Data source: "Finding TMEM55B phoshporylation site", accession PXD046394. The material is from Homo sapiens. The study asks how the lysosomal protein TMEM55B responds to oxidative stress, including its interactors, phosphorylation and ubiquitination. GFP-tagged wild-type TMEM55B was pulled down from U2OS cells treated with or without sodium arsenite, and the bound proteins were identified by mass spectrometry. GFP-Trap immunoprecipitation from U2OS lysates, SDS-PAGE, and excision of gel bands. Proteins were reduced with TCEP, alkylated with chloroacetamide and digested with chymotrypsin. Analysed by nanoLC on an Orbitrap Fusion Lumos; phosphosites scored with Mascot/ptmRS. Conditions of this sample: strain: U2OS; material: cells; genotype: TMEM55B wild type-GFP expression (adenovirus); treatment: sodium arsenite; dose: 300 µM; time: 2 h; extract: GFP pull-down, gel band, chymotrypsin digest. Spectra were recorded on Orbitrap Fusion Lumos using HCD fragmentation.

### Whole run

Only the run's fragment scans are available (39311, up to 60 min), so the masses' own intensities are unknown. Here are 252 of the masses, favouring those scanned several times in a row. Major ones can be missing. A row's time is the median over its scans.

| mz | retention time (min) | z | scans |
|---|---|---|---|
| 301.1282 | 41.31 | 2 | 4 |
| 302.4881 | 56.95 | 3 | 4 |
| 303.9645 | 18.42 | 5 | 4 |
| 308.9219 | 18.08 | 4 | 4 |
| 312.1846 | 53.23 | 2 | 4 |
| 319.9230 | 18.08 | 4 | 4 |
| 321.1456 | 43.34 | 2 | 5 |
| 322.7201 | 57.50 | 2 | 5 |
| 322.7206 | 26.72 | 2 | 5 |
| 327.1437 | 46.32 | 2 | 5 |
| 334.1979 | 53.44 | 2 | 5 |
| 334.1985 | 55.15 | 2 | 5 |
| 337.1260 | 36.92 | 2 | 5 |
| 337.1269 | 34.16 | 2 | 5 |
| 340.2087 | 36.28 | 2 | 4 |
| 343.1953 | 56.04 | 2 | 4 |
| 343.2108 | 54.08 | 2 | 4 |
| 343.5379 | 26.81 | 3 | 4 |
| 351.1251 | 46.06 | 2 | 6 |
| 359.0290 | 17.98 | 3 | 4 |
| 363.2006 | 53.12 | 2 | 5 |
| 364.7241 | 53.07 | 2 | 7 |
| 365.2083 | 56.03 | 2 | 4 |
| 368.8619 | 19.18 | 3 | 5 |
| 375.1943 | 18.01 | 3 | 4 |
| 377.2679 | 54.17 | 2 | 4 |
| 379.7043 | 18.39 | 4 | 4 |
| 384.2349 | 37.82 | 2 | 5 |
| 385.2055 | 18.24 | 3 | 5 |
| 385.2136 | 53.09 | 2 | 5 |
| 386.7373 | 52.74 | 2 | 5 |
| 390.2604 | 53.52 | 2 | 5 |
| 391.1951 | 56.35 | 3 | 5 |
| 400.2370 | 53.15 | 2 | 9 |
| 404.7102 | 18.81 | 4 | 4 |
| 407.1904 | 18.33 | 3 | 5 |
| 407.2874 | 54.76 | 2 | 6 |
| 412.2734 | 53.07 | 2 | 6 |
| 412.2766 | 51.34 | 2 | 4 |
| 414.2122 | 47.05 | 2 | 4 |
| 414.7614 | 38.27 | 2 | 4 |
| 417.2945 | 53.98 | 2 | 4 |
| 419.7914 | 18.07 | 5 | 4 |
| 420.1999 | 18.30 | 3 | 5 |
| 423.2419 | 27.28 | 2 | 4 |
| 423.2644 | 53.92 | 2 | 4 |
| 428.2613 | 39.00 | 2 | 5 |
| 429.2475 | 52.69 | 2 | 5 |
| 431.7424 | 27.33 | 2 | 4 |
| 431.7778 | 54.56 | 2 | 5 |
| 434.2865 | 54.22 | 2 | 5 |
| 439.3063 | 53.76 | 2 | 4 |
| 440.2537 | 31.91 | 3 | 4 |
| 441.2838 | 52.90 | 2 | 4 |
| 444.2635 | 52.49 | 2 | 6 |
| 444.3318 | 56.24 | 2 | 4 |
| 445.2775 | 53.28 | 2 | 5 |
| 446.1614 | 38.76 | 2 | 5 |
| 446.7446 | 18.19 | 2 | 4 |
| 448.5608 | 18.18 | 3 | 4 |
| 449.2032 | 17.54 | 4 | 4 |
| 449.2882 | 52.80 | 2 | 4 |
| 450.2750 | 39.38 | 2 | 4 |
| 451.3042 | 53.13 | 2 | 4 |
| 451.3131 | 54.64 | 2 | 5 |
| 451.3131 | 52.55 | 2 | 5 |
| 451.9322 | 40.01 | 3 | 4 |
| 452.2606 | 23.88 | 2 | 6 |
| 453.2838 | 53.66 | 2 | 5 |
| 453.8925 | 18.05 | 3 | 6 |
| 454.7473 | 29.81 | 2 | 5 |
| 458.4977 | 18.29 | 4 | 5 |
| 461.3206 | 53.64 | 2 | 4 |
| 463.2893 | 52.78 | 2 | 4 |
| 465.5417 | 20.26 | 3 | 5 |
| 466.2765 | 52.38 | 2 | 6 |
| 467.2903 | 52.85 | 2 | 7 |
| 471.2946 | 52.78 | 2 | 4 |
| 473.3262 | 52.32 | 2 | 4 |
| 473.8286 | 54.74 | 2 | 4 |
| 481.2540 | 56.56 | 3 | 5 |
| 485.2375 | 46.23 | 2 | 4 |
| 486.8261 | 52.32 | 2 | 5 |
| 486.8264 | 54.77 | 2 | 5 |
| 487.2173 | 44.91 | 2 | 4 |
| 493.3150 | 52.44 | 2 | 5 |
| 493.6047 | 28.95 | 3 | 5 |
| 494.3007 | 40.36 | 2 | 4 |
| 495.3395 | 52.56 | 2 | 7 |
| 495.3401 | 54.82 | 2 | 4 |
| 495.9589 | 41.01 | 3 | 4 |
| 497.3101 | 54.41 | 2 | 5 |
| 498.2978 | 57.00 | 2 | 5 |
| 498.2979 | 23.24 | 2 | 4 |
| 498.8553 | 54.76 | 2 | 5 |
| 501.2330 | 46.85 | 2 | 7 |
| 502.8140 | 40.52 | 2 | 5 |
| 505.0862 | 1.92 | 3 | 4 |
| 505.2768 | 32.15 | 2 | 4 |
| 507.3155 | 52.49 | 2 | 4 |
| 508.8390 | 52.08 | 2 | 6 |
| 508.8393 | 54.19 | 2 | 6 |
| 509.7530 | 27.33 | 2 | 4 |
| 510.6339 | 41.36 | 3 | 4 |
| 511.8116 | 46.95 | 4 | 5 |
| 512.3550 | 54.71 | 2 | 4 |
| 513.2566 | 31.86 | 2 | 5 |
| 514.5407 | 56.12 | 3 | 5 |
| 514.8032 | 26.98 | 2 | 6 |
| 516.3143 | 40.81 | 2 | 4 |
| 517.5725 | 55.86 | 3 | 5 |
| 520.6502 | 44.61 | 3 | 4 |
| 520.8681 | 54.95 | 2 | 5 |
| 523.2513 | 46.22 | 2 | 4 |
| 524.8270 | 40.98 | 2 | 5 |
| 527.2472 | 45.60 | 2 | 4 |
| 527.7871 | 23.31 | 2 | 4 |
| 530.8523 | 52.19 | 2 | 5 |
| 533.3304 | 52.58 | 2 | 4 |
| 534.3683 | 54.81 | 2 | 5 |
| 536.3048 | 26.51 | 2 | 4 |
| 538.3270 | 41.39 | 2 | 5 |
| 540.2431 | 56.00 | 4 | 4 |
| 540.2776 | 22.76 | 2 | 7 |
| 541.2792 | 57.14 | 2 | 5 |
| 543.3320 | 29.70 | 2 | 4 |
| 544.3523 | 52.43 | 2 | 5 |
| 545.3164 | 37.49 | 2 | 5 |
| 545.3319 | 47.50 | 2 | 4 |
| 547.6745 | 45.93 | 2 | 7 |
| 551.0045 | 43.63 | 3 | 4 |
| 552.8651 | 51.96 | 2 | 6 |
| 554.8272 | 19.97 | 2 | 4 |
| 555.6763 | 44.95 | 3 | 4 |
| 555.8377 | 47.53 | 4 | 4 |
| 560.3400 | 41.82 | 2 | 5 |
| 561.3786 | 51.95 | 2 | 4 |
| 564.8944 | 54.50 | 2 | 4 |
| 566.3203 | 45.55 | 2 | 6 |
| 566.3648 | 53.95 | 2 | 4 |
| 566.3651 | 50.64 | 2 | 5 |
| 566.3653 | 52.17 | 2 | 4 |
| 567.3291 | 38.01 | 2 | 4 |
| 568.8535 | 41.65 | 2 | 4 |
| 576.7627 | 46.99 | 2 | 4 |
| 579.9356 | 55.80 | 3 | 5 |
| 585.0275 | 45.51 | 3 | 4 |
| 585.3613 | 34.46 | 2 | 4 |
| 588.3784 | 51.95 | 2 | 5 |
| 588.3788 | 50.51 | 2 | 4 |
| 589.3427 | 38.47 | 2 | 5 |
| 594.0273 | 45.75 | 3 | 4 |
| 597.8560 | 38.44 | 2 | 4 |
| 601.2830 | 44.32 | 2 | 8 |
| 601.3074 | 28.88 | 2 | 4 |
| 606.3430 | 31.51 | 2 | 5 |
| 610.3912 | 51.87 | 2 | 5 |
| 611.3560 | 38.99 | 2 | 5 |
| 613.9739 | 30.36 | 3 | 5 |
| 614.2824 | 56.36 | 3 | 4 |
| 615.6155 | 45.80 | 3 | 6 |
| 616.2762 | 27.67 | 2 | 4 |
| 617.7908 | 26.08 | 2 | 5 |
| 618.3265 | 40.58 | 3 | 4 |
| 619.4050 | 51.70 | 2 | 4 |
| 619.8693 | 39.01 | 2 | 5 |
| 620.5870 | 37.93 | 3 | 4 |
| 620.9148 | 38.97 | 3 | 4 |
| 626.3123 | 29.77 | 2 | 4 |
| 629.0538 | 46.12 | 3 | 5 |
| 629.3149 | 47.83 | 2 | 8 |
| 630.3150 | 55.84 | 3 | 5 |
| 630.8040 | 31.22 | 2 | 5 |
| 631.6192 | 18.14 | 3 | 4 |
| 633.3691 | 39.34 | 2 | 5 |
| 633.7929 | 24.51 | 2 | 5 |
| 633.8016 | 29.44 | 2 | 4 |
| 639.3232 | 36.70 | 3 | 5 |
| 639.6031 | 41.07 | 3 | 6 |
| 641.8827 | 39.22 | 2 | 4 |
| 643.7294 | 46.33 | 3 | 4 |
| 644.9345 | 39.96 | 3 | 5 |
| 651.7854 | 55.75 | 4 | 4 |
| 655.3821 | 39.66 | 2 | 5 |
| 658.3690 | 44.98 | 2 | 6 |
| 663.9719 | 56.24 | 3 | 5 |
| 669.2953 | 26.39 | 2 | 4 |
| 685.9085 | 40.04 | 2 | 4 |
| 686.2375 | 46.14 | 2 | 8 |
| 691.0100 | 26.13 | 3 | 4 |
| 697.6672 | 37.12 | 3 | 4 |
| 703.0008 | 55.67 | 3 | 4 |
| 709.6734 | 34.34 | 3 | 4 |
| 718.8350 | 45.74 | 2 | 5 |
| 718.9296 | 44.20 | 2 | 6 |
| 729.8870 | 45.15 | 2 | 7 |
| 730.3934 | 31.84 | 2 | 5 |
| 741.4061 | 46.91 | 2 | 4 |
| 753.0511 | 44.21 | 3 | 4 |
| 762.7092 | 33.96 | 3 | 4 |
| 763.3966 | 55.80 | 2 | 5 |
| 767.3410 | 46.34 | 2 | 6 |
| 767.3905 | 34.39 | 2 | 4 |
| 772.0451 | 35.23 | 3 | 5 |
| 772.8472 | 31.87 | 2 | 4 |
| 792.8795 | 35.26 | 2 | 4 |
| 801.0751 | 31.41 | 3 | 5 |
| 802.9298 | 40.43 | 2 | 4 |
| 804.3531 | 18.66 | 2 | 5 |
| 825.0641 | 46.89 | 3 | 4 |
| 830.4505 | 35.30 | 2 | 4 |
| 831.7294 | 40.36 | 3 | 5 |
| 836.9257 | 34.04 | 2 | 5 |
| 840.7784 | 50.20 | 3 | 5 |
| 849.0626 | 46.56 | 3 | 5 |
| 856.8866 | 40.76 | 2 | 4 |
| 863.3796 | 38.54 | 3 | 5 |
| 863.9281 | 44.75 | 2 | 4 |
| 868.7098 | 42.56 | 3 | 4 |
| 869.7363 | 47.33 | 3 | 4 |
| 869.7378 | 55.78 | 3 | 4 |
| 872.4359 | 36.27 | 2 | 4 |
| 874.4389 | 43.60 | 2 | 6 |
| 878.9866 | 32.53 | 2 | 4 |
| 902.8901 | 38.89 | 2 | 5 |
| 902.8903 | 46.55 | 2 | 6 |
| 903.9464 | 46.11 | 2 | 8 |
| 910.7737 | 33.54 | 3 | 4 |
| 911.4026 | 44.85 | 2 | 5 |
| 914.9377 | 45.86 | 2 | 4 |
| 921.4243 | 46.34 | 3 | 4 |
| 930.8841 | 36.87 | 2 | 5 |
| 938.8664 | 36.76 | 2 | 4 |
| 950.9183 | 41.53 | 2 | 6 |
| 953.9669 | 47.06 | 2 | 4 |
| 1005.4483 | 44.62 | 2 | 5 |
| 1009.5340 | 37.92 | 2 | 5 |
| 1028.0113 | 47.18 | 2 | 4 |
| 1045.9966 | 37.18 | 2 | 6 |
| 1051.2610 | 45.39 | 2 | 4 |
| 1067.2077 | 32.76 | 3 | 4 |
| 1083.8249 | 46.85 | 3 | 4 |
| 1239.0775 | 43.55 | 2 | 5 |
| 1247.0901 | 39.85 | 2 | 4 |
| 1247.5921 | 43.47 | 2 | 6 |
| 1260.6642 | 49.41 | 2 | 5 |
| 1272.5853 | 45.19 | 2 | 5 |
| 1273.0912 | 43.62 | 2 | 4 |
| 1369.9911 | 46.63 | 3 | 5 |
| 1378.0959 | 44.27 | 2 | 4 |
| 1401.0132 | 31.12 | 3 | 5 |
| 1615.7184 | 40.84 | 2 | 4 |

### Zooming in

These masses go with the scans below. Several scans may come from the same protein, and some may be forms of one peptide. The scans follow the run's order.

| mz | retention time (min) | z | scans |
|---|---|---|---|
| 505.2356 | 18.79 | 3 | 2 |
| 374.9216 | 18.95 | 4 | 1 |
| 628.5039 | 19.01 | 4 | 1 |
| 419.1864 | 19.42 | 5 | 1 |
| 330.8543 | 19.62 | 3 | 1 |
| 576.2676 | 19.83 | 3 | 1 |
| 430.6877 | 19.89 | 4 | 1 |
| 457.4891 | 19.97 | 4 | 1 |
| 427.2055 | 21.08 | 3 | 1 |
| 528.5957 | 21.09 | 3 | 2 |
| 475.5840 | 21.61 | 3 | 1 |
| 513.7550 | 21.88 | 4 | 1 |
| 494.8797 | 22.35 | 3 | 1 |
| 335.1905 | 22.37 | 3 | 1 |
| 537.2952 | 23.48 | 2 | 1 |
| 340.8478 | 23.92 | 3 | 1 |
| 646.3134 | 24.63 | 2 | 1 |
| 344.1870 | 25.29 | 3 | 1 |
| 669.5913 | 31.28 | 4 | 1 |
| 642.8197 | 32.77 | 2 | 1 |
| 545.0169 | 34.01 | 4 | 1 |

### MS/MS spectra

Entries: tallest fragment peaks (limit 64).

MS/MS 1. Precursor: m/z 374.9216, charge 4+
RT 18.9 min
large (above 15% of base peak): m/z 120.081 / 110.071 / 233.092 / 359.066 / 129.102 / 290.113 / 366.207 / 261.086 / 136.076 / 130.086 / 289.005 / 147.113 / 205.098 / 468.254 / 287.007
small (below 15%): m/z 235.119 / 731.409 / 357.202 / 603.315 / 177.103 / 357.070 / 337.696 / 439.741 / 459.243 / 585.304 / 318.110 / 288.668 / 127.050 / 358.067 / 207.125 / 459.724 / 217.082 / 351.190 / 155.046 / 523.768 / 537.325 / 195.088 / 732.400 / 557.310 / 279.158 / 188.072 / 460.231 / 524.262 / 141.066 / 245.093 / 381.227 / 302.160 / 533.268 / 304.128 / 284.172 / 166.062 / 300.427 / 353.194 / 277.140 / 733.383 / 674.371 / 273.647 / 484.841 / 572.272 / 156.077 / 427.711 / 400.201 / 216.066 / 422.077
Assignment: GN(-nh3)YDEGFGHRPHK 65%; alternatively something unlisted 35%
Protein: LIM domain and actin-binding protein 1 (LIMA1, Q9UHB6), if the peptide is right
Marked peaks: [(110.071, "Imm-H"), (120.081, "Imm-F"), (127.050, "a2+"), (129.102, "y1-H2O+"), (130.086, "y1-NH3+"), (136.076, "Imm-Y"), (147.113, "y1+"), (155.046, "b2+"), (177.103, "int(GF-CO)"), (195.088, "int(GH)"), (205.098, "int(GF)"), (207.125, "int(PH-CO)"), (233.092, "int(N(-nh3)Y-CO)"), (235.119, "int(PH)"), (261.086, "int(N(-nh3)Y)"), (284.172, "y2+"), (290.113, "a3+"), (318.110, "b3+"), (337.696, "y5++"), (351.190, "int(GHR)"), (366.207, "y6++"), (381.227, "y3+"), (439.741, "y7++"), (468.254, "y8++"), (523.768, "y9-H2O++"), (524.262, "y9-NH3++"), (537.325, "y4+"), (731.409, "y6+")]

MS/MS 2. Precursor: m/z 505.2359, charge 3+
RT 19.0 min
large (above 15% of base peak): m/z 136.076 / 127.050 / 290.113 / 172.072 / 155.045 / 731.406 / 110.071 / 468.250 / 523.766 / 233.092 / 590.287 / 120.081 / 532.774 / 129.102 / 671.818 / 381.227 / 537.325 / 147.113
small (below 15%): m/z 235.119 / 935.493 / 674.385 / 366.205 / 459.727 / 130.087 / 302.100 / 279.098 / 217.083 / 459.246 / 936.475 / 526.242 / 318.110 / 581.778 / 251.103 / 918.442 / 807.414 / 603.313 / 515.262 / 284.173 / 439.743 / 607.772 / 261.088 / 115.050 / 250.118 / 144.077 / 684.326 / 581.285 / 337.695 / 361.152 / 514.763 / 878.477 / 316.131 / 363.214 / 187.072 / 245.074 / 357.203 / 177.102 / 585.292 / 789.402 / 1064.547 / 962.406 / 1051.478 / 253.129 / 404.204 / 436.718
Assignment: GNYDEGFGHRPHK 99%
Protein: LIM domain and actin-binding protein 1 (LIMA1, Q9UHB6)
Marked peaks: [(110.071, "Imm-H"), (120.081, "Imm-F"), (129.102, "y1-H2O+"), (130.087, "y1-NH3+"), (136.076, "Imm-Y"), (144.077, "a2+"), (147.113, "y1+"), (155.045, "b2-NH3+"), (172.072, "b2+"), (187.072, "int(EG)"), (235.119, "int(PH)"), (251.103, "int(YD-CO)"), (279.098, "int(YD)"), (284.173, "y2+"), (302.100, "int(DEG)"), (318.110, "b3-NH3+"), (337.695, "y5++"), (363.214, "y3-H2O+"), (366.205, "y6++"), (381.227, "y3+"), (439.743, "y7++"), (468.250, "y8++"), (523.766, "y9-H2O++"), (532.774, "y9++"), (537.325, "y4+"), (581.285, "y10-H2O++"), (581.778, "y10-NH3++"), (590.287, "y10++"), (671.818, "y11++"), (674.385, "y5+"), (731.406, "y6+"), (878.477, "y7+"), (935.493, "y8+"), (1064.547, "y9+")]

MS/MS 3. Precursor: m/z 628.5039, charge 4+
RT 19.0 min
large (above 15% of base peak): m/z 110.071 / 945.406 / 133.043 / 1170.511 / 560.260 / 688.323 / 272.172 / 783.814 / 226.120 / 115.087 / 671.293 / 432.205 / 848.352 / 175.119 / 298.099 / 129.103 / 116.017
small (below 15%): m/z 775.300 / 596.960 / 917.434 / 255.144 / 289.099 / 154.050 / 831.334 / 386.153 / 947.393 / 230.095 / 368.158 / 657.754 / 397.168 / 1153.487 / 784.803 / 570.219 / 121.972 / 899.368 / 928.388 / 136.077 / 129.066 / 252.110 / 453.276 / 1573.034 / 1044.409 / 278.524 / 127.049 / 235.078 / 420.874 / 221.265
Assignment: C(cam)GNHTC(cam)SQVC(cam)HPQPC(cam)QQC(cam)PR 99%
Protein: Transcriptional repressor NF-X1 (NFX1, Q12986)
Marked peaks: [(110.071, "Imm-H"), (133.043, "a1+"), (175.119, "y1+"), (226.120, "int(PQ)"), (252.110, "int(NH)"), (255.144, "y2-NH3+"), (272.172, "y2+"), (289.099, "int(C(cam)Q)"), (298.099, "int(C(cam)H)"), (386.153, "int(QPC(cam))"), (397.168, "int(VC(cam)H)"), (432.205, "y3+"), (560.260, "y4+"), (570.219, "b5+"), (671.293, "y5-NH3+"), (688.323, "y5+"), (775.300, "b13-NH3++"), (783.814, "b13++"), (831.334, "y6-NH3+"), (848.352, "y6+"), (928.388, "y7-NH3+"), (945.406, "y7+"), (1044.409, "b9+"), (1153.487, "y9-NH3+"), (1170.511, "y9+")]

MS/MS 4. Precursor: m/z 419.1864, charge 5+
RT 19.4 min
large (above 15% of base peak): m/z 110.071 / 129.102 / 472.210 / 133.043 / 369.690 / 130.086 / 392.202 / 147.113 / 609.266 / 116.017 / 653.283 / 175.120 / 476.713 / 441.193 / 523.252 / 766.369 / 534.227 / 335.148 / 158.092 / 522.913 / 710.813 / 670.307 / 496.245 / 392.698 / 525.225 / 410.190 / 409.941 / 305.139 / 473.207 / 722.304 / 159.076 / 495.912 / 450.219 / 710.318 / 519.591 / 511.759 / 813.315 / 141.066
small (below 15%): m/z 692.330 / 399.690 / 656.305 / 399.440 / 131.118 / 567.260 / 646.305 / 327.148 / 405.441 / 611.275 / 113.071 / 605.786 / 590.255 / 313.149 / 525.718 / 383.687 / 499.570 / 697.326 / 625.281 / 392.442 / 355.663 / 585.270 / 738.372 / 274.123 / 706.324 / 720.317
Assignment: LC(cam)QHGGLC(cam)VDAGNTHHC(cam)R 99%
Protein: Neurogenic locus notch homolog protein 1 (NOTCH1, P46531)
Marked peaks: [(110.071, "Imm-H"), (133.043, "Imm-C(cam)"), (158.092, "y1-NH3+"), (175.120, "y1+"), (274.123, "b2+"), (305.139, "y4++"), (327.148, "b6++"), (335.148, "y2+"), (355.663, "y5++"), (383.687, "b7++"), (441.193, "y7++"), (472.210, "y3+"), (476.713, "y8++"), (525.225, "y9-H2O++"), (525.718, "y9-NH3++"), (534.227, "y9++"), (609.266, "y4+"), (653.283, "b6+"), (710.318, "y5+"), (720.317, "y12++"), (738.372, "a7+"), (766.369, "b7+")]

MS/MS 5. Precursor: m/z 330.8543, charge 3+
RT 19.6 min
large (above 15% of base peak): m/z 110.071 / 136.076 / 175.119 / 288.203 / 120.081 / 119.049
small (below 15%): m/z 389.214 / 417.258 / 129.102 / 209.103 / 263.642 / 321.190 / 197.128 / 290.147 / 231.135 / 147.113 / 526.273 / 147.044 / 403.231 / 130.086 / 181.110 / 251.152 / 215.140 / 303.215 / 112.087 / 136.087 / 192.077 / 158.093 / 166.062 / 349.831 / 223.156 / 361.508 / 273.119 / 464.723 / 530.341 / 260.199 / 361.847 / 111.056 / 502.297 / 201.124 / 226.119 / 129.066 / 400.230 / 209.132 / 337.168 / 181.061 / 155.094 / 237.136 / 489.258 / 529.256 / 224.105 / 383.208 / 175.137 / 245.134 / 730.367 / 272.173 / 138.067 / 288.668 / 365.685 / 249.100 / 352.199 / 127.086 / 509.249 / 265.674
Assignment: HITHVDLR 90%
Protein: PH domain leucine-rich repeat-containing protein phosphatase 2 (PHLPP2, Q6ZVD8)
Marked peaks: [(110.071, "Imm-H"), (112.087, "Imm-R-NH3"), (158.093, "y1-NH3+"), (175.119, "y1+"), (223.156, "a2+"), (245.134, "b4++"), (251.152, "b2+"), (288.203, "y2+"), (352.199, "b3+"), (403.231, "y3+"), (489.258, "b4+"), (502.297, "y4+")]

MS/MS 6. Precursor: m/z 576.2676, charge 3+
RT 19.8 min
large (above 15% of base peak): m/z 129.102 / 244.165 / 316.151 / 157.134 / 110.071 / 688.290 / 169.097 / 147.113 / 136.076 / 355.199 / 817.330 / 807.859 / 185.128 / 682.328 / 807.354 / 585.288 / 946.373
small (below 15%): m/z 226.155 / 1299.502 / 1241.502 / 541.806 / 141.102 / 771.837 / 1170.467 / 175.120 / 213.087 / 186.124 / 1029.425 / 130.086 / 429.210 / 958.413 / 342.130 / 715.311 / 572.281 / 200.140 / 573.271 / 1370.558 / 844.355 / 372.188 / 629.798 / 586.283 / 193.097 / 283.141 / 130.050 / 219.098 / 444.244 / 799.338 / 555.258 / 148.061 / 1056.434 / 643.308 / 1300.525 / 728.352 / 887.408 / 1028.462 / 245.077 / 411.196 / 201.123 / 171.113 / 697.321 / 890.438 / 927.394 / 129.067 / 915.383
Assignment: LANEERDAENPDEPK 90%
Protein: Rab3 GTPase-activating protein non-catalytic subunit (RAB3GAP2, Q9H2M9)
Marked peaks: [(129.102, "y1-H2O+"), (130.086, "y1-NH3+"), (147.113, "y1+"), (157.134, "a2+"), (185.128, "b2+"), (226.155, "y2-H2O+"), (244.165, "y2+"), (342.130, "int(PDE)"), (355.199, "y3-H2O+"), (585.288, "y5+"), (771.837, "y13++"), (807.354, "y14++"), (807.859, "y14++ isotope"), (1028.462, "b9+")]
Likely also present: KGAGDGSDEEVDGKADGAEAKPAE, charge 4, m/z 576.51; its peaks: y1+ 148.061, b2+ 186.124, y2+ 219.098, y3+ 316.151, b5+ 429.210, y4+ 444.244, b8+ 688.290, b9+ 817.330, y9+ 887.408, b10+ 946.373

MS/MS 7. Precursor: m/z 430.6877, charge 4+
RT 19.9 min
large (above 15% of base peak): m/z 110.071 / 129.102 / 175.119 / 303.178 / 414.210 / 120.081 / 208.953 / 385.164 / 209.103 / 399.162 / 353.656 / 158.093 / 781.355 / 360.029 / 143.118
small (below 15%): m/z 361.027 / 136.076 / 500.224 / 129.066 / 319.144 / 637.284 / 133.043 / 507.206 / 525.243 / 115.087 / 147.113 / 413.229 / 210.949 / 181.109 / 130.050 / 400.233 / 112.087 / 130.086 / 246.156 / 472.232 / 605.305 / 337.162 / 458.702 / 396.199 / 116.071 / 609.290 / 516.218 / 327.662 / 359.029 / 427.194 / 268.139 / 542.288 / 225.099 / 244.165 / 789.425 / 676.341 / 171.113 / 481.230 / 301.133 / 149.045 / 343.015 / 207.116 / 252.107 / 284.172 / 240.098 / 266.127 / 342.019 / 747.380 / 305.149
Assignment: HAGAYHC(cam)FSEEQGAR 99%
Protein: Semaphorin-4C (SEMA4C, Q9C0C4)
Marked peaks: [(110.071, "Imm-H"), (112.087, "Imm-R-NH3"), (120.081, "Imm-F"), (129.066, "int(AG)"), (133.043, "Imm-C(cam)"), (136.076, "Imm-Y"), (158.093, "y1-NH3+"), (175.119, "y1+"), (181.109, "a2+"), (209.103, "b2+"), (246.156, "y2+"), (266.127, "b3+"), (303.178, "y3+"), (319.144, "b6++"), (337.162, "b4+"), (399.162, "b7++"), (414.210, "y4-NH3+"), (472.232, "a5+"), (500.224, "b5+"), (507.206, "b9-H2O++"), (609.290, "a6+"), (637.284, "b6+")]

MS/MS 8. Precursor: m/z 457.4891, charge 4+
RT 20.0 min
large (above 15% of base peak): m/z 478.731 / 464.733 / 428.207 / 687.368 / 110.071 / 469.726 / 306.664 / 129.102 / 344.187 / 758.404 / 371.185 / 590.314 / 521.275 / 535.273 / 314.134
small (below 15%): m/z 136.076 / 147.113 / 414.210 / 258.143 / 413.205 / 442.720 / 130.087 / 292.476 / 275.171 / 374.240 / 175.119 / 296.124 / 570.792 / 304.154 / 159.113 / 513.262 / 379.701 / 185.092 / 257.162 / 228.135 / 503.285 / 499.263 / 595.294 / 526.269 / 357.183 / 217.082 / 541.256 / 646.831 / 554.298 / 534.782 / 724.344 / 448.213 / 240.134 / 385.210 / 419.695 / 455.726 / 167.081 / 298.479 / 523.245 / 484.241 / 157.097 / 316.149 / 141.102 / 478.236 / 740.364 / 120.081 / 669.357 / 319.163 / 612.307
Assignment: RRPSDENTIAPSEVQK 99%
Protein: Liprin-beta-1 (PPFIBP1, Q86W92)
Marked peaks: [(129.102, "y1-H2O+"), (130.087, "y1-NH3+"), (147.113, "y1+"), (157.097, "int(PS-CO)"), (167.081, "int(PS-H2O)"), (185.092, "int(PS)"), (217.082, "int(SE)"), (228.135, "int(VQ)"), (257.162, "y2-H2O+"), (258.143, "y2-NH3+"), (275.171, "y2+"), (296.124, "int(PSE-H2O)"), (306.664, "b5++"), (314.134, "int(PSE)"), (316.149, "int(SEV)"), (344.187, "y6++"), (357.183, "b9+++"), (371.185, "b6++"), (374.240, "y3+"), (413.205, "int(PSEV)"), (419.695, "b7-NH3++"), (428.207, "b7++"), (469.726, "b8-H2O++"), (478.731, "b8++"), (503.285, "y4+"), (526.269, "b9-H2O++"), (534.782, "y10-H2O++"), (535.273, "b9++"), (570.792, "b10++"), (590.314, "y5+"), (595.294, "b5-NH3+"), (669.357, "y6-H2O+"), (687.368, "y6+"), (724.344, "b6-NH3+"), (758.404, "y7+")]

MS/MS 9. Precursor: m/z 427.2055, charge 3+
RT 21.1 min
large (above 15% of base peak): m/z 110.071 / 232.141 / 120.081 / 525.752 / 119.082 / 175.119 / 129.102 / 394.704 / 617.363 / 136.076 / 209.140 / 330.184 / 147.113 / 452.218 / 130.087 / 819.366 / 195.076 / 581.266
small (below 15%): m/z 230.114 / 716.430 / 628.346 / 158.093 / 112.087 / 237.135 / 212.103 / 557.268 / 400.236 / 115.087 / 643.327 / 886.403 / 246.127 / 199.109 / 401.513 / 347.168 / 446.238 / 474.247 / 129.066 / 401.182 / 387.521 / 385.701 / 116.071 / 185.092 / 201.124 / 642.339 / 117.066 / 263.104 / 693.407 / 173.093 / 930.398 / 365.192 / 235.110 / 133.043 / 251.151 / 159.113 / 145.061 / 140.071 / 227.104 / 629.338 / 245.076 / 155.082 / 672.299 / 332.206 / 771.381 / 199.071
Assignment: TQFDEGRVDGR 99%
Protein: Liprin-beta-1 (PPFIBP1, Q86W92)
Marked peaks: [(112.087, "Imm-R-NH3"), (120.081, "Imm-F"), (158.093, "y1-NH3+"), (175.119, "y1+"), (212.103, "b2-H2O+"), (230.114, "b2+"), (232.141, "y2+"), (330.184, "y6++"), (347.168, "y3+"), (385.701, "y7-H2O++"), (394.704, "y7++"), (446.238, "y4+"), (452.218, "y8++"), (525.752, "y9++"), (581.266, "y10-NH3++"), (642.339, "y6-NH3+"), (771.381, "y7-NH3+"), (886.403, "y8-NH3+")]

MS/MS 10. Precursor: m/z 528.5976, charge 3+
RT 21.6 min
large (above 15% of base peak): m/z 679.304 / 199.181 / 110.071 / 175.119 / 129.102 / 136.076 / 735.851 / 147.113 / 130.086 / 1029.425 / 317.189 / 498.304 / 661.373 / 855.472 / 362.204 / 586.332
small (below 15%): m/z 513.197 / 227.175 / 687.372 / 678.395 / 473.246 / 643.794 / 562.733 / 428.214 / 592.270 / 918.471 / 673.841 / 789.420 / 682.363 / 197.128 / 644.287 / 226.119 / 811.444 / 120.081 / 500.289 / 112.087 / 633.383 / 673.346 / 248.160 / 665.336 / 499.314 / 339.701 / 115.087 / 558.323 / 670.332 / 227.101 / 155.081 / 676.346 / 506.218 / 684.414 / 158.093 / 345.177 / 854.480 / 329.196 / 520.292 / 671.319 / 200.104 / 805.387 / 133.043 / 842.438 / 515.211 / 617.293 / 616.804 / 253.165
Assignment: LLATRPC(cam)C(cam)GPGPER 90%
Protein: E3 ubiquitin-protein ligase NEURL1B (NEURL1B, A8MQ27)
Marked peaks: [(112.087, "Imm-R-NH3"), (133.043, "Imm-C(cam)"), (158.093, "y1-NH3+"), (175.119, "y1+"), (199.181, "a2+"), (227.175, "b2+"), (329.196, "int(ATR)"), (506.218, "y9-H2O++"), (515.211, "y9++"), (643.794, "y11++"), (679.304, "y12++"), (735.851, "y13++"), (1029.425, "y9+")]

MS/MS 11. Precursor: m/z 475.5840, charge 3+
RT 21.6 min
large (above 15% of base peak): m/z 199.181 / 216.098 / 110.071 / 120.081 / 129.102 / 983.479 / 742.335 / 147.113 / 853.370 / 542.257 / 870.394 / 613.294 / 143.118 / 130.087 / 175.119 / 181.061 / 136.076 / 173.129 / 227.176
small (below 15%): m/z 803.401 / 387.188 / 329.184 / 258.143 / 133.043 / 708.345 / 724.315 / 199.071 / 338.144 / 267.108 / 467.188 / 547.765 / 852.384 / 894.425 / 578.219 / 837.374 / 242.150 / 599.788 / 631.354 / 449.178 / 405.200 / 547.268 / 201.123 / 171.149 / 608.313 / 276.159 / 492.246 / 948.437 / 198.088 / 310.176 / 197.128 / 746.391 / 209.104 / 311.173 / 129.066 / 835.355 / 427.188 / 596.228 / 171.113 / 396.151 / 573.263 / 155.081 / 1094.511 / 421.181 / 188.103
Assignment: IISQLQEAHEEK 99%
Protein: EF-hand calcium-binding domain-containing protein 4B (CRACR2A, Q9BSW2)
Marked peaks: [(110.071, "Imm-H"), (129.102, "y1-H2O+"), (130.087, "y1-NH3+"), (147.113, "y1+"), (173.129, "int(IS-CO)"), (188.103, "int(SQ-CO)"), (198.088, "int(SQ-H2O)"), (199.181, "a2+"), (201.123, "int(IS)"), (209.104, "int(AH)"), (216.098, "int(SQ)"), (227.176, "b2+"), (242.150, "int(QL)"), (258.143, "y2-H2O+"), (267.108, "int(HE)"), (276.159, "y2+"), (311.173, "int(ISQ-H2O)"), (329.184, "int(ISQ)"), (338.144, "int(EAH)"), (387.188, "y3-H2O+"), (396.151, "int(HEE)"), (405.200, "y3+"), (427.188, "y7-NH3++"), (467.188, "int(EAHE)"), (492.246, "y8++"), (542.257, "y4+"), (547.268, "y9-H2O++"), (547.765, "y9-NH3++"), (599.788, "y10++"), (613.294, "y5+"), (742.335, "y6+"), (852.384, "y7-H2O+"), (853.370, "y7-NH3+"), (870.394, "y7+"), (983.479, "y8+"), (1094.511, "y9-NH3+")]

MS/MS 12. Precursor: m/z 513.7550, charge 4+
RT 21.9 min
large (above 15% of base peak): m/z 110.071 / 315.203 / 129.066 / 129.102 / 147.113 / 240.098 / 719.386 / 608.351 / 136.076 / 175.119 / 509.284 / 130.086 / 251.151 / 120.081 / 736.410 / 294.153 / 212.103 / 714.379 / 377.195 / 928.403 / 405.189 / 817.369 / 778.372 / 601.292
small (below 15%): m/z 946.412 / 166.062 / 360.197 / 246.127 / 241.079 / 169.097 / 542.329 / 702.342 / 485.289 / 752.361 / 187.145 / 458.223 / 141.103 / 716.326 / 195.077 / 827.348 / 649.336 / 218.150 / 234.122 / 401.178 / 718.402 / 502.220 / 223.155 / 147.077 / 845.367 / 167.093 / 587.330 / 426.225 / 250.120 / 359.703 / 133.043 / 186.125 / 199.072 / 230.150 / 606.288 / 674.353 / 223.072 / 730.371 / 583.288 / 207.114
Assignment: EQEDTVREDTIQVGHPAK 90%
Protein: EF-hand calcium-binding domain-containing protein 4B (CRACR2A, Q9BSW2)
Marked peaks: [(110.071, "Imm-H"), (129.102, "y1-H2O+"), (130.086, "y1-NH3+"), (147.113, "y1+"), (218.150, "y2+"), (240.098, "b2-H2O+"), (241.079, "b2-NH3+"), (315.203, "y3+"), (360.197, "y7-NH3++"), (401.178, "int(RED)"), (458.223, "int(DTIQ)"), (509.284, "y5+"), (608.351, "y6+"), (719.386, "y7-NH3+"), (736.410, "y7+")]

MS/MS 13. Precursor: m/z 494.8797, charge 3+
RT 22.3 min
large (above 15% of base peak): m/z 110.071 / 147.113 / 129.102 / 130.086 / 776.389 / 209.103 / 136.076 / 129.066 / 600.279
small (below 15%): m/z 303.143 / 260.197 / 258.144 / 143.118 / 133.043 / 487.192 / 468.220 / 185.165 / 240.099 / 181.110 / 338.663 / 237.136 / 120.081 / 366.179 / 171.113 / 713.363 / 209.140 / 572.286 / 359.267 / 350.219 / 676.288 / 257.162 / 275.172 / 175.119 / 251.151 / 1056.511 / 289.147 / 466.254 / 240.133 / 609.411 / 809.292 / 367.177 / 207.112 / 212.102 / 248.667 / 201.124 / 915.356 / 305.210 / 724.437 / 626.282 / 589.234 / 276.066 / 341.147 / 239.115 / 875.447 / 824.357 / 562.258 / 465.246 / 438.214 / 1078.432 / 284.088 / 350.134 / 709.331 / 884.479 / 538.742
Assignment: VASFYC(cam)EC(cam)PHGR 99%
Protein: Neurogenic locus notch homolog protein 1 (NOTCH1, P46531)
Marked peaks: [(110.071, "Imm-H"), (120.081, "Imm-F"), (133.043, "Imm-C(cam)"), (136.076, "Imm-Y"), (143.118, "a2+"), (171.113, "b2+"), (175.119, "y1+"), (240.133, "b3-H2O+"), (258.144, "b3+"), (466.254, "y4+"), (626.282, "y5+"), (915.356, "y7+")]
Likely also present: QQTQHAVEGDC(cam)DIHVLK, charge 4, m/z 495.24; its peaks: y1+ 147.113, y2+ 260.197, y3+ 359.267, y5+ 609.411, y6+ 724.437, y9+ 1056.511

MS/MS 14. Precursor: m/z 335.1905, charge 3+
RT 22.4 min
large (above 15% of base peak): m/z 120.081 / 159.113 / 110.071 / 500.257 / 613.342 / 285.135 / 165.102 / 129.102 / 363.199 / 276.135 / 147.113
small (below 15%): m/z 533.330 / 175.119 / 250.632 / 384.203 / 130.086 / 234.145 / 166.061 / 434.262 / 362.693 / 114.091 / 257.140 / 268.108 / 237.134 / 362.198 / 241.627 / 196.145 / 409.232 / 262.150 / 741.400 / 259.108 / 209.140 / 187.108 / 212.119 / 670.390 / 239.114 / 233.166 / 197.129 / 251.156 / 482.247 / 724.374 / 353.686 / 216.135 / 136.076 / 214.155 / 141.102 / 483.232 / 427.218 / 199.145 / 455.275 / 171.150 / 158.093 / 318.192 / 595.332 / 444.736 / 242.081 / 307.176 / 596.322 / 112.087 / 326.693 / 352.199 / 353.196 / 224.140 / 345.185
Assignment: SVFHVVTSK 99%
Protein: Uveal autoantigen with coiled-coil domains and ankyrin repeats (UACA, Q9BZF9)
Marked peaks: [(110.071, "Imm-H"), (120.081, "Imm-F"), (129.102, "y1-H2O+"), (130.086, "y1-NH3+"), (147.113, "y1+"), (159.113, "a2+"), (171.150, "int(VV-CO)"), (187.108, "b2+"), (199.145, "int(VV)"), (209.140, "int(HV-CO)"), (216.135, "y2-H2O+"), (234.145, "y2+"), (237.134, "int(HV)"), (257.140, "int(FH-CO)"), (285.135, "int(FH)"), (326.693, "y6-H2O++"), (384.203, "int(VFH)"), (409.232, "y7++"), (434.262, "y4+"), (533.330, "y5+"), (670.390, "y6+")]

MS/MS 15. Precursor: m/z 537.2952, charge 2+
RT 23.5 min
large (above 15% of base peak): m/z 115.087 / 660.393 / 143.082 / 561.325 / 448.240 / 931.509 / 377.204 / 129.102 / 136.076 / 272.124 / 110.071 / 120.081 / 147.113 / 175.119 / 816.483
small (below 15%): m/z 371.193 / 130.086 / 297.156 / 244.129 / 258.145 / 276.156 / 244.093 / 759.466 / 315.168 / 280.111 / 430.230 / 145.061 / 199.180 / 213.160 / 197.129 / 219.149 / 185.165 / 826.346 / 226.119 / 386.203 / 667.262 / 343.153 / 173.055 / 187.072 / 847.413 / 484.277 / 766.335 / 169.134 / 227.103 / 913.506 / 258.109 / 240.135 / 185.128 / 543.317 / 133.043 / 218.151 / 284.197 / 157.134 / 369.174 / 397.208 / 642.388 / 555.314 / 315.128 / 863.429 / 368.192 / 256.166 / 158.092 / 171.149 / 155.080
Assignment: AAN(deam)GVVLATEK 99%
Protein: Proteasome subunit alpha type-2 (PSMA2, P25787)
Marked peaks: [(115.087, "a2+"), (129.102, "y1-H2O+"), (130.086, "y1-NH3+"), (143.082, "b2+"), (145.061, "int(N(deam)G-CO)"), (147.113, "y1+"), (157.134, "int(LA-CO)"), (173.055, "int(N(deam)G)"), (185.128, "int(LA)"), (185.165, "int(VL-CO)"), (187.072, "int(AN(deam))"), (213.160, "int(VL)"), (244.093, "int(AN(deam)G)"), (256.166, "int(GVV)"), (258.109, "b3+"), (258.145, "y2-H2O+"), (272.124, "int(N(deam)GV)"), (276.156, "y2+"), (284.197, "int(VLA)"), (315.128, "b4+"), (371.193, "int(N(deam)GVV)"), (377.204, "y3+"), (430.230, "y4-H2O+"), (448.240, "y4+"), (543.317, "y5-H2O+"), (561.325, "y5+"), (642.388, "y6-H2O+"), (660.393, "y6+"), (759.466, "y7+"), (816.483, "y8+"), (913.506, "y9-H2O+"), (931.509, "y9+")]

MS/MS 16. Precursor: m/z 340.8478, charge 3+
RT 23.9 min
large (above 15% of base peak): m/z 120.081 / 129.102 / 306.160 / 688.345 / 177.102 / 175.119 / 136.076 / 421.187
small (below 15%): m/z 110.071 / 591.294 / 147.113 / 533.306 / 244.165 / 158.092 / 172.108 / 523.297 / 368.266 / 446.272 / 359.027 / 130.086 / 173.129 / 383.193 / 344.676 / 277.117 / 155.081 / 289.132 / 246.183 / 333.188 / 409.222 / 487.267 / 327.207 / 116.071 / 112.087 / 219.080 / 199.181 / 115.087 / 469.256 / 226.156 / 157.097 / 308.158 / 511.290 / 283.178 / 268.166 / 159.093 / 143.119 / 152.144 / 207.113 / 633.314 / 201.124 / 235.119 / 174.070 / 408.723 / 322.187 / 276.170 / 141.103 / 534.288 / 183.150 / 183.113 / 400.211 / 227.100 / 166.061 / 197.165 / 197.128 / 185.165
Assignment: GFKPGLDMR 99%
Protein: Liprin-beta-1 (PPFIBP1, Q86W92)
Marked peaks: [(112.087, "Imm-R-NH3"), (120.081, "Imm-F"), (155.081, "int(PG)"), (158.092, "y1-NH3+"), (175.119, "y1+"), (177.102, "a2+"), (207.113, "b4-NH3++"), (226.156, "int(KP)"), (268.166, "int(PGL)"), (276.170, "int(FK)"), (283.178, "int(KPG)"), (289.132, "y2-NH3+"), (306.160, "y2+"), (333.188, "b3+"), (344.676, "y6++"), (383.193, "int(PGLD)"), (400.211, "y7-NH3++"), (408.723, "y7++"), (421.187, "y3+"), (469.256, "b5-H2O+"), (487.267, "b5+"), (591.294, "y5+"), (688.345, "y6+")]

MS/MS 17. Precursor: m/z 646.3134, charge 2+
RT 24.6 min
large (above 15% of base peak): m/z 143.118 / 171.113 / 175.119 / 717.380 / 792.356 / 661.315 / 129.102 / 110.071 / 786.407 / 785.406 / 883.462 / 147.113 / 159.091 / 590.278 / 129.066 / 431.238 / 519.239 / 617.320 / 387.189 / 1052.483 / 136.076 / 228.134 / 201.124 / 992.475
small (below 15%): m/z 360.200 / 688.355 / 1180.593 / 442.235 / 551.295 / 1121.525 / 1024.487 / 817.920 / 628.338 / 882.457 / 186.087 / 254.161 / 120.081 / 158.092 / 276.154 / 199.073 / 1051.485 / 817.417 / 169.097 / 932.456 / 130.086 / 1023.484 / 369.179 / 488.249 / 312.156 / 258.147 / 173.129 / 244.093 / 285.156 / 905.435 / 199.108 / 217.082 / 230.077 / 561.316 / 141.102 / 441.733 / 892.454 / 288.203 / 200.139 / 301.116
Assignment: AVESLMAANEEK 99%
Protein: Liprin-beta-1 (PPFIBP1, Q86W92)
Marked peaks: [(129.102, "y1-H2O+"), (130.086, "y1-NH3+"), (143.118, "a2+"), (147.113, "y1+"), (171.113, "b2+"), (258.147, "y2-H2O+"), (276.154, "y2+"), (369.179, "b4-H2O+"), (387.189, "b4+"), (519.239, "y4+"), (590.278, "y5+"), (661.315, "y6+"), (792.356, "y7+"), (905.435, "y8+"), (992.475, "y9+"), (1121.525, "y10+")]

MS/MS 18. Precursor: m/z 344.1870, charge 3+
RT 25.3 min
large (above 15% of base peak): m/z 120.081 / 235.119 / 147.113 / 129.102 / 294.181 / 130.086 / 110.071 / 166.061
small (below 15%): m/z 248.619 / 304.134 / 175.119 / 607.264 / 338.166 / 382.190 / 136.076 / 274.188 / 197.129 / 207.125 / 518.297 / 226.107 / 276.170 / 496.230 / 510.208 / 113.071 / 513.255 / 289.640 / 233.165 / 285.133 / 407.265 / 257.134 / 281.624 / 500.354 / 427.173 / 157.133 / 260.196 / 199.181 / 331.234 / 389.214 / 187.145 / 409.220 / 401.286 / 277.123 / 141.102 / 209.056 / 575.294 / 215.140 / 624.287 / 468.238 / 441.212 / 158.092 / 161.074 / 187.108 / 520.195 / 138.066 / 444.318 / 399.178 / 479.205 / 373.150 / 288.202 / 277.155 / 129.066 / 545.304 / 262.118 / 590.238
Assignment: PHFNQLFK 99%
Protein: LIM domain and actin-binding protein 1 (LIMA1, Q9UHB6)
Marked peaks: [(110.071, "Imm-H"), (120.081, "Imm-F"), (129.102, "y1-H2O+"), (130.086, "y1-NH3+"), (147.113, "y1+"), (207.125, "a2+"), (235.119, "b2+"), (248.619, "b4++"), (262.118, "int(FN)"), (276.170, "y2-H2O+"), (277.155, "y2-NH3+"), (285.133, "int(HF)"), (294.181, "y2+"), (304.134, "b5-NH3++"), (382.190, "b3+"), (399.178, "int(HFN)"), (407.265, "y3+"), (468.238, "a4+"), (479.205, "b4-NH3+"), (496.230, "b4+"), (518.297, "y4-NH3+"), (607.264, "b5-NH3+"), (624.287, "b5+")]

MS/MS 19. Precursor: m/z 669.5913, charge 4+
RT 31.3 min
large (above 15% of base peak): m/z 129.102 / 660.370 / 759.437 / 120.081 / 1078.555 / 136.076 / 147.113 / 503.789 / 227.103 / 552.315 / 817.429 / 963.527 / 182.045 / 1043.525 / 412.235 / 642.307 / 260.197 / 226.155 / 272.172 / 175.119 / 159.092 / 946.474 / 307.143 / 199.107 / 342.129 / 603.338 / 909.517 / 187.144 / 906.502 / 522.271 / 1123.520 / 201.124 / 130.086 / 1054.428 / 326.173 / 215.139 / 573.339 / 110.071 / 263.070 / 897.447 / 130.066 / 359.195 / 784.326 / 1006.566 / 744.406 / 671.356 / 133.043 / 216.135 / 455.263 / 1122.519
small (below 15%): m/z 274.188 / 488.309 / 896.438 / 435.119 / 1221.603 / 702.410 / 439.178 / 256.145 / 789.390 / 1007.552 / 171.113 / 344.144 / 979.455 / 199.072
Assignment: PKWPPEDEISKPEVPEDVDLDLK 99%
Protein: LIM domain and actin-binding protein 1 (LIMA1, Q9UHB6)
Marked peaks: [(129.102, "y1-H2O+"), (130.086, "y1-NH3+"), (147.113, "y1+"), (159.092, "Imm-W"), (226.155, "b2+"), (260.197, "y2+"), (326.173, "int(PEV)"), (342.129, "int(PED)"), (344.144, "int(EDV)"), (359.195, "b6-H2O++"), (412.235, "b3+"), (488.309, "y4+"), (522.271, "y9++"), (603.338, "y5+"), (702.410, "y6+"), (817.429, "y7+"), (946.474, "y8+"), (979.455, "b8+"), (1043.525, "y9+")]

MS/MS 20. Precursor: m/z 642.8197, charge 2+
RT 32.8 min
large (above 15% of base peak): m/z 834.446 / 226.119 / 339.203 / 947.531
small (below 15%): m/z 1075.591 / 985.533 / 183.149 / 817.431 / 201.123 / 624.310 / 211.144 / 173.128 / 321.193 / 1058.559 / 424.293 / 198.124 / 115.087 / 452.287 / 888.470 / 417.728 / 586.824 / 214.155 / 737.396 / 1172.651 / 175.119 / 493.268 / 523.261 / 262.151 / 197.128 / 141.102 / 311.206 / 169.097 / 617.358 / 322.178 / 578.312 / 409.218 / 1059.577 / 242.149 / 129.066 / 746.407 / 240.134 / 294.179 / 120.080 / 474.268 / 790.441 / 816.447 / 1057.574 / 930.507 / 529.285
Assignment: (pyro)-QDQLFTEHKR 90%
Protein: GATOR2 complex protein WDR24 (WDR24, Q96S15)
Marked peaks: [(120.080, "Imm-F"), (175.119, "y1+"), (409.218, "y6++"), (817.431, "y6+"), (930.507, "y7+"), (1058.559, "y8+")]
Likely also present: LPQLPITNFSR, charge 2, m/z 643.37; its peaks: b2+ 211.144, y2+ 262.151, b3+ 339.203, b4+ 452.287, y4+ 523.261, y5+ 624.310, y6+ 737.396, y7+ 834.446, y8+ 947.531, y9+ 1075.591

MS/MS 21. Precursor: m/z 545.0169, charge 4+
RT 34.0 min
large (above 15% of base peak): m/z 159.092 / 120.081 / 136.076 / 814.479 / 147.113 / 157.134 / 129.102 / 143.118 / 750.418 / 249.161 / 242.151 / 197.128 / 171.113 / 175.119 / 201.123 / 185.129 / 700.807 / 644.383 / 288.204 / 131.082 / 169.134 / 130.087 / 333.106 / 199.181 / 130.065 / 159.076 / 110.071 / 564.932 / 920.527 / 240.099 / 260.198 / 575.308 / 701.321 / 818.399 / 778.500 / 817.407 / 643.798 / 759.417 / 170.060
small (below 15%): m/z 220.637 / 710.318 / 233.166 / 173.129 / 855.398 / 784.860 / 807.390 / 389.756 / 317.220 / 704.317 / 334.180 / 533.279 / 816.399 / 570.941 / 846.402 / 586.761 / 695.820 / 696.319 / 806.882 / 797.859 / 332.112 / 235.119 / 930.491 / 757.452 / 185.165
Assignment: IAWPPPTELGSSGSALEEGIK with a calcium ion in place of two protons (+37.947 Da); the site is not settled 40%; alternatively something unlisted 60%
Protein: LIM domain and actin-binding protein 1 (LIMA1, Q9UHB6), if the peptide is right
Marked peaks: [(129.102, "y1-H2O+"), (130.087, "y1-NH3+"), (147.113, "y1+"), (157.134, "a2+"), (159.092, "Imm-W"), (185.129, "b2+"), (260.198, "y2+"), (317.220, "y3+"), (575.308, "y5+"), (759.417, "y7+"), (797.859, "y16-H2O++"), (806.882, "y16++"), (807.390, "y16++ isotope"), (846.402, "y17-H2O++"), (855.398, "y17++")]

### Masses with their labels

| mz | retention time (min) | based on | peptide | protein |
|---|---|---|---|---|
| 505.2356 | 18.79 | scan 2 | GNYDEGFGHRPHK | LIMA1 |
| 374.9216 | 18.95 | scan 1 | GN(-nh3)YDEGFGHRPHK (uncertain) | LIMA1, if the peptide is right |
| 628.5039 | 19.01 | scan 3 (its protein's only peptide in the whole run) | C(cam)GNHTC(cam)SQVC(cam)HPQPC(cam)QQC(cam)PR | NFX1 (rests on one peptide) |
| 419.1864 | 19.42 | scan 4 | LC(cam)QHGGLC(cam)VDAGNTHHC(cam)R | NOTCH1 |
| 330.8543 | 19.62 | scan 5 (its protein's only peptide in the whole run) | HITHVDLR | PHLPP2 (rests on one peptide) |
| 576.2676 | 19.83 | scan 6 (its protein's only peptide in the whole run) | LANEERDAENPDEPK | RAB3GAP2 (rests on one peptide) |
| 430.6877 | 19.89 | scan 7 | HAGAYHC(cam)FSEEQGAR | SEMA4C |
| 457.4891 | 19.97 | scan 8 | RRPSDENTIAPSEVQK | PPFIBP1 |
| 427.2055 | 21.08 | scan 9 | TQFDEGRVDGR | PPFIBP1 |
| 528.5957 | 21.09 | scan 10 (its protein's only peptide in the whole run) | LLATRPC(cam)C(cam)GPGPER | NEURL1B (rests on one peptide) |
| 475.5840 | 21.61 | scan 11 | IISQLQEAHEEK | CRACR2A |
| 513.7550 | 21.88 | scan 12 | EQEDTVREDTIQVGHPAK | CRACR2A |
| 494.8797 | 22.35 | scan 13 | VASFYC(cam)EC(cam)PHGR | NOTCH1 |
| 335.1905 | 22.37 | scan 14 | SVFHVVTSK | UACA |
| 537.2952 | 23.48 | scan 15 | AAN(deam)GVVLATEK | PSMA2 |
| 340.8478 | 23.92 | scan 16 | GFKPGLDMR | PPFIBP1 |
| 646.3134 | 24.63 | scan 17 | AVESLMAANEEK | PPFIBP1 |
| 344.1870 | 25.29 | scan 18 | PHFNQLFK | LIMA1 |
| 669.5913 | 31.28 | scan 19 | PKWPPEDEISKPEVPEDVDLDLK | LIMA1 |
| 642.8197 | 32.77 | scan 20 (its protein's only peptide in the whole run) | (pyro)-QDQLFTEHKR | WDR24 (rests on one peptide) |
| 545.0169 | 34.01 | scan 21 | IAWPPPTELGSSGSALEEGIK with a calcium ion in place of two protons (+37.947 Da) (unlocalised) (only a guess) | LIMA1, if the peptide is right |

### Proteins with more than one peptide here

- Scans 2, 18 and 19: 3 peptides of LIM domain and actin-binding protein 1 (LIMA1, Q9UHB6). These scans cover residues 440-447, 450-462 and 554-576 of its 759 residues. Scans 1 and 21 may belong here too.
- Scans 4 and 13: 2 peptides of Neurogenic locus notch homolog protein 1 (NOTCH1, P46531). These scans cover residues 354-365 and 1115-1132 of its 2555 residues.
- Scans 8, 9, 16 and 17: 4 peptides of Liprin-beta-1 (PPFIBP1, Q86W92). These scans cover residues 311-322, 738-748, 791-806 and 941-949 of its 1011 residues.
- Scans 11 and 12: 2 peptides of EF-hand calcium-binding domain-containing protein 4B (CRACR2A, Q9BSW2). These scans cover residues 204-215 and 708-725 of its 731 residues.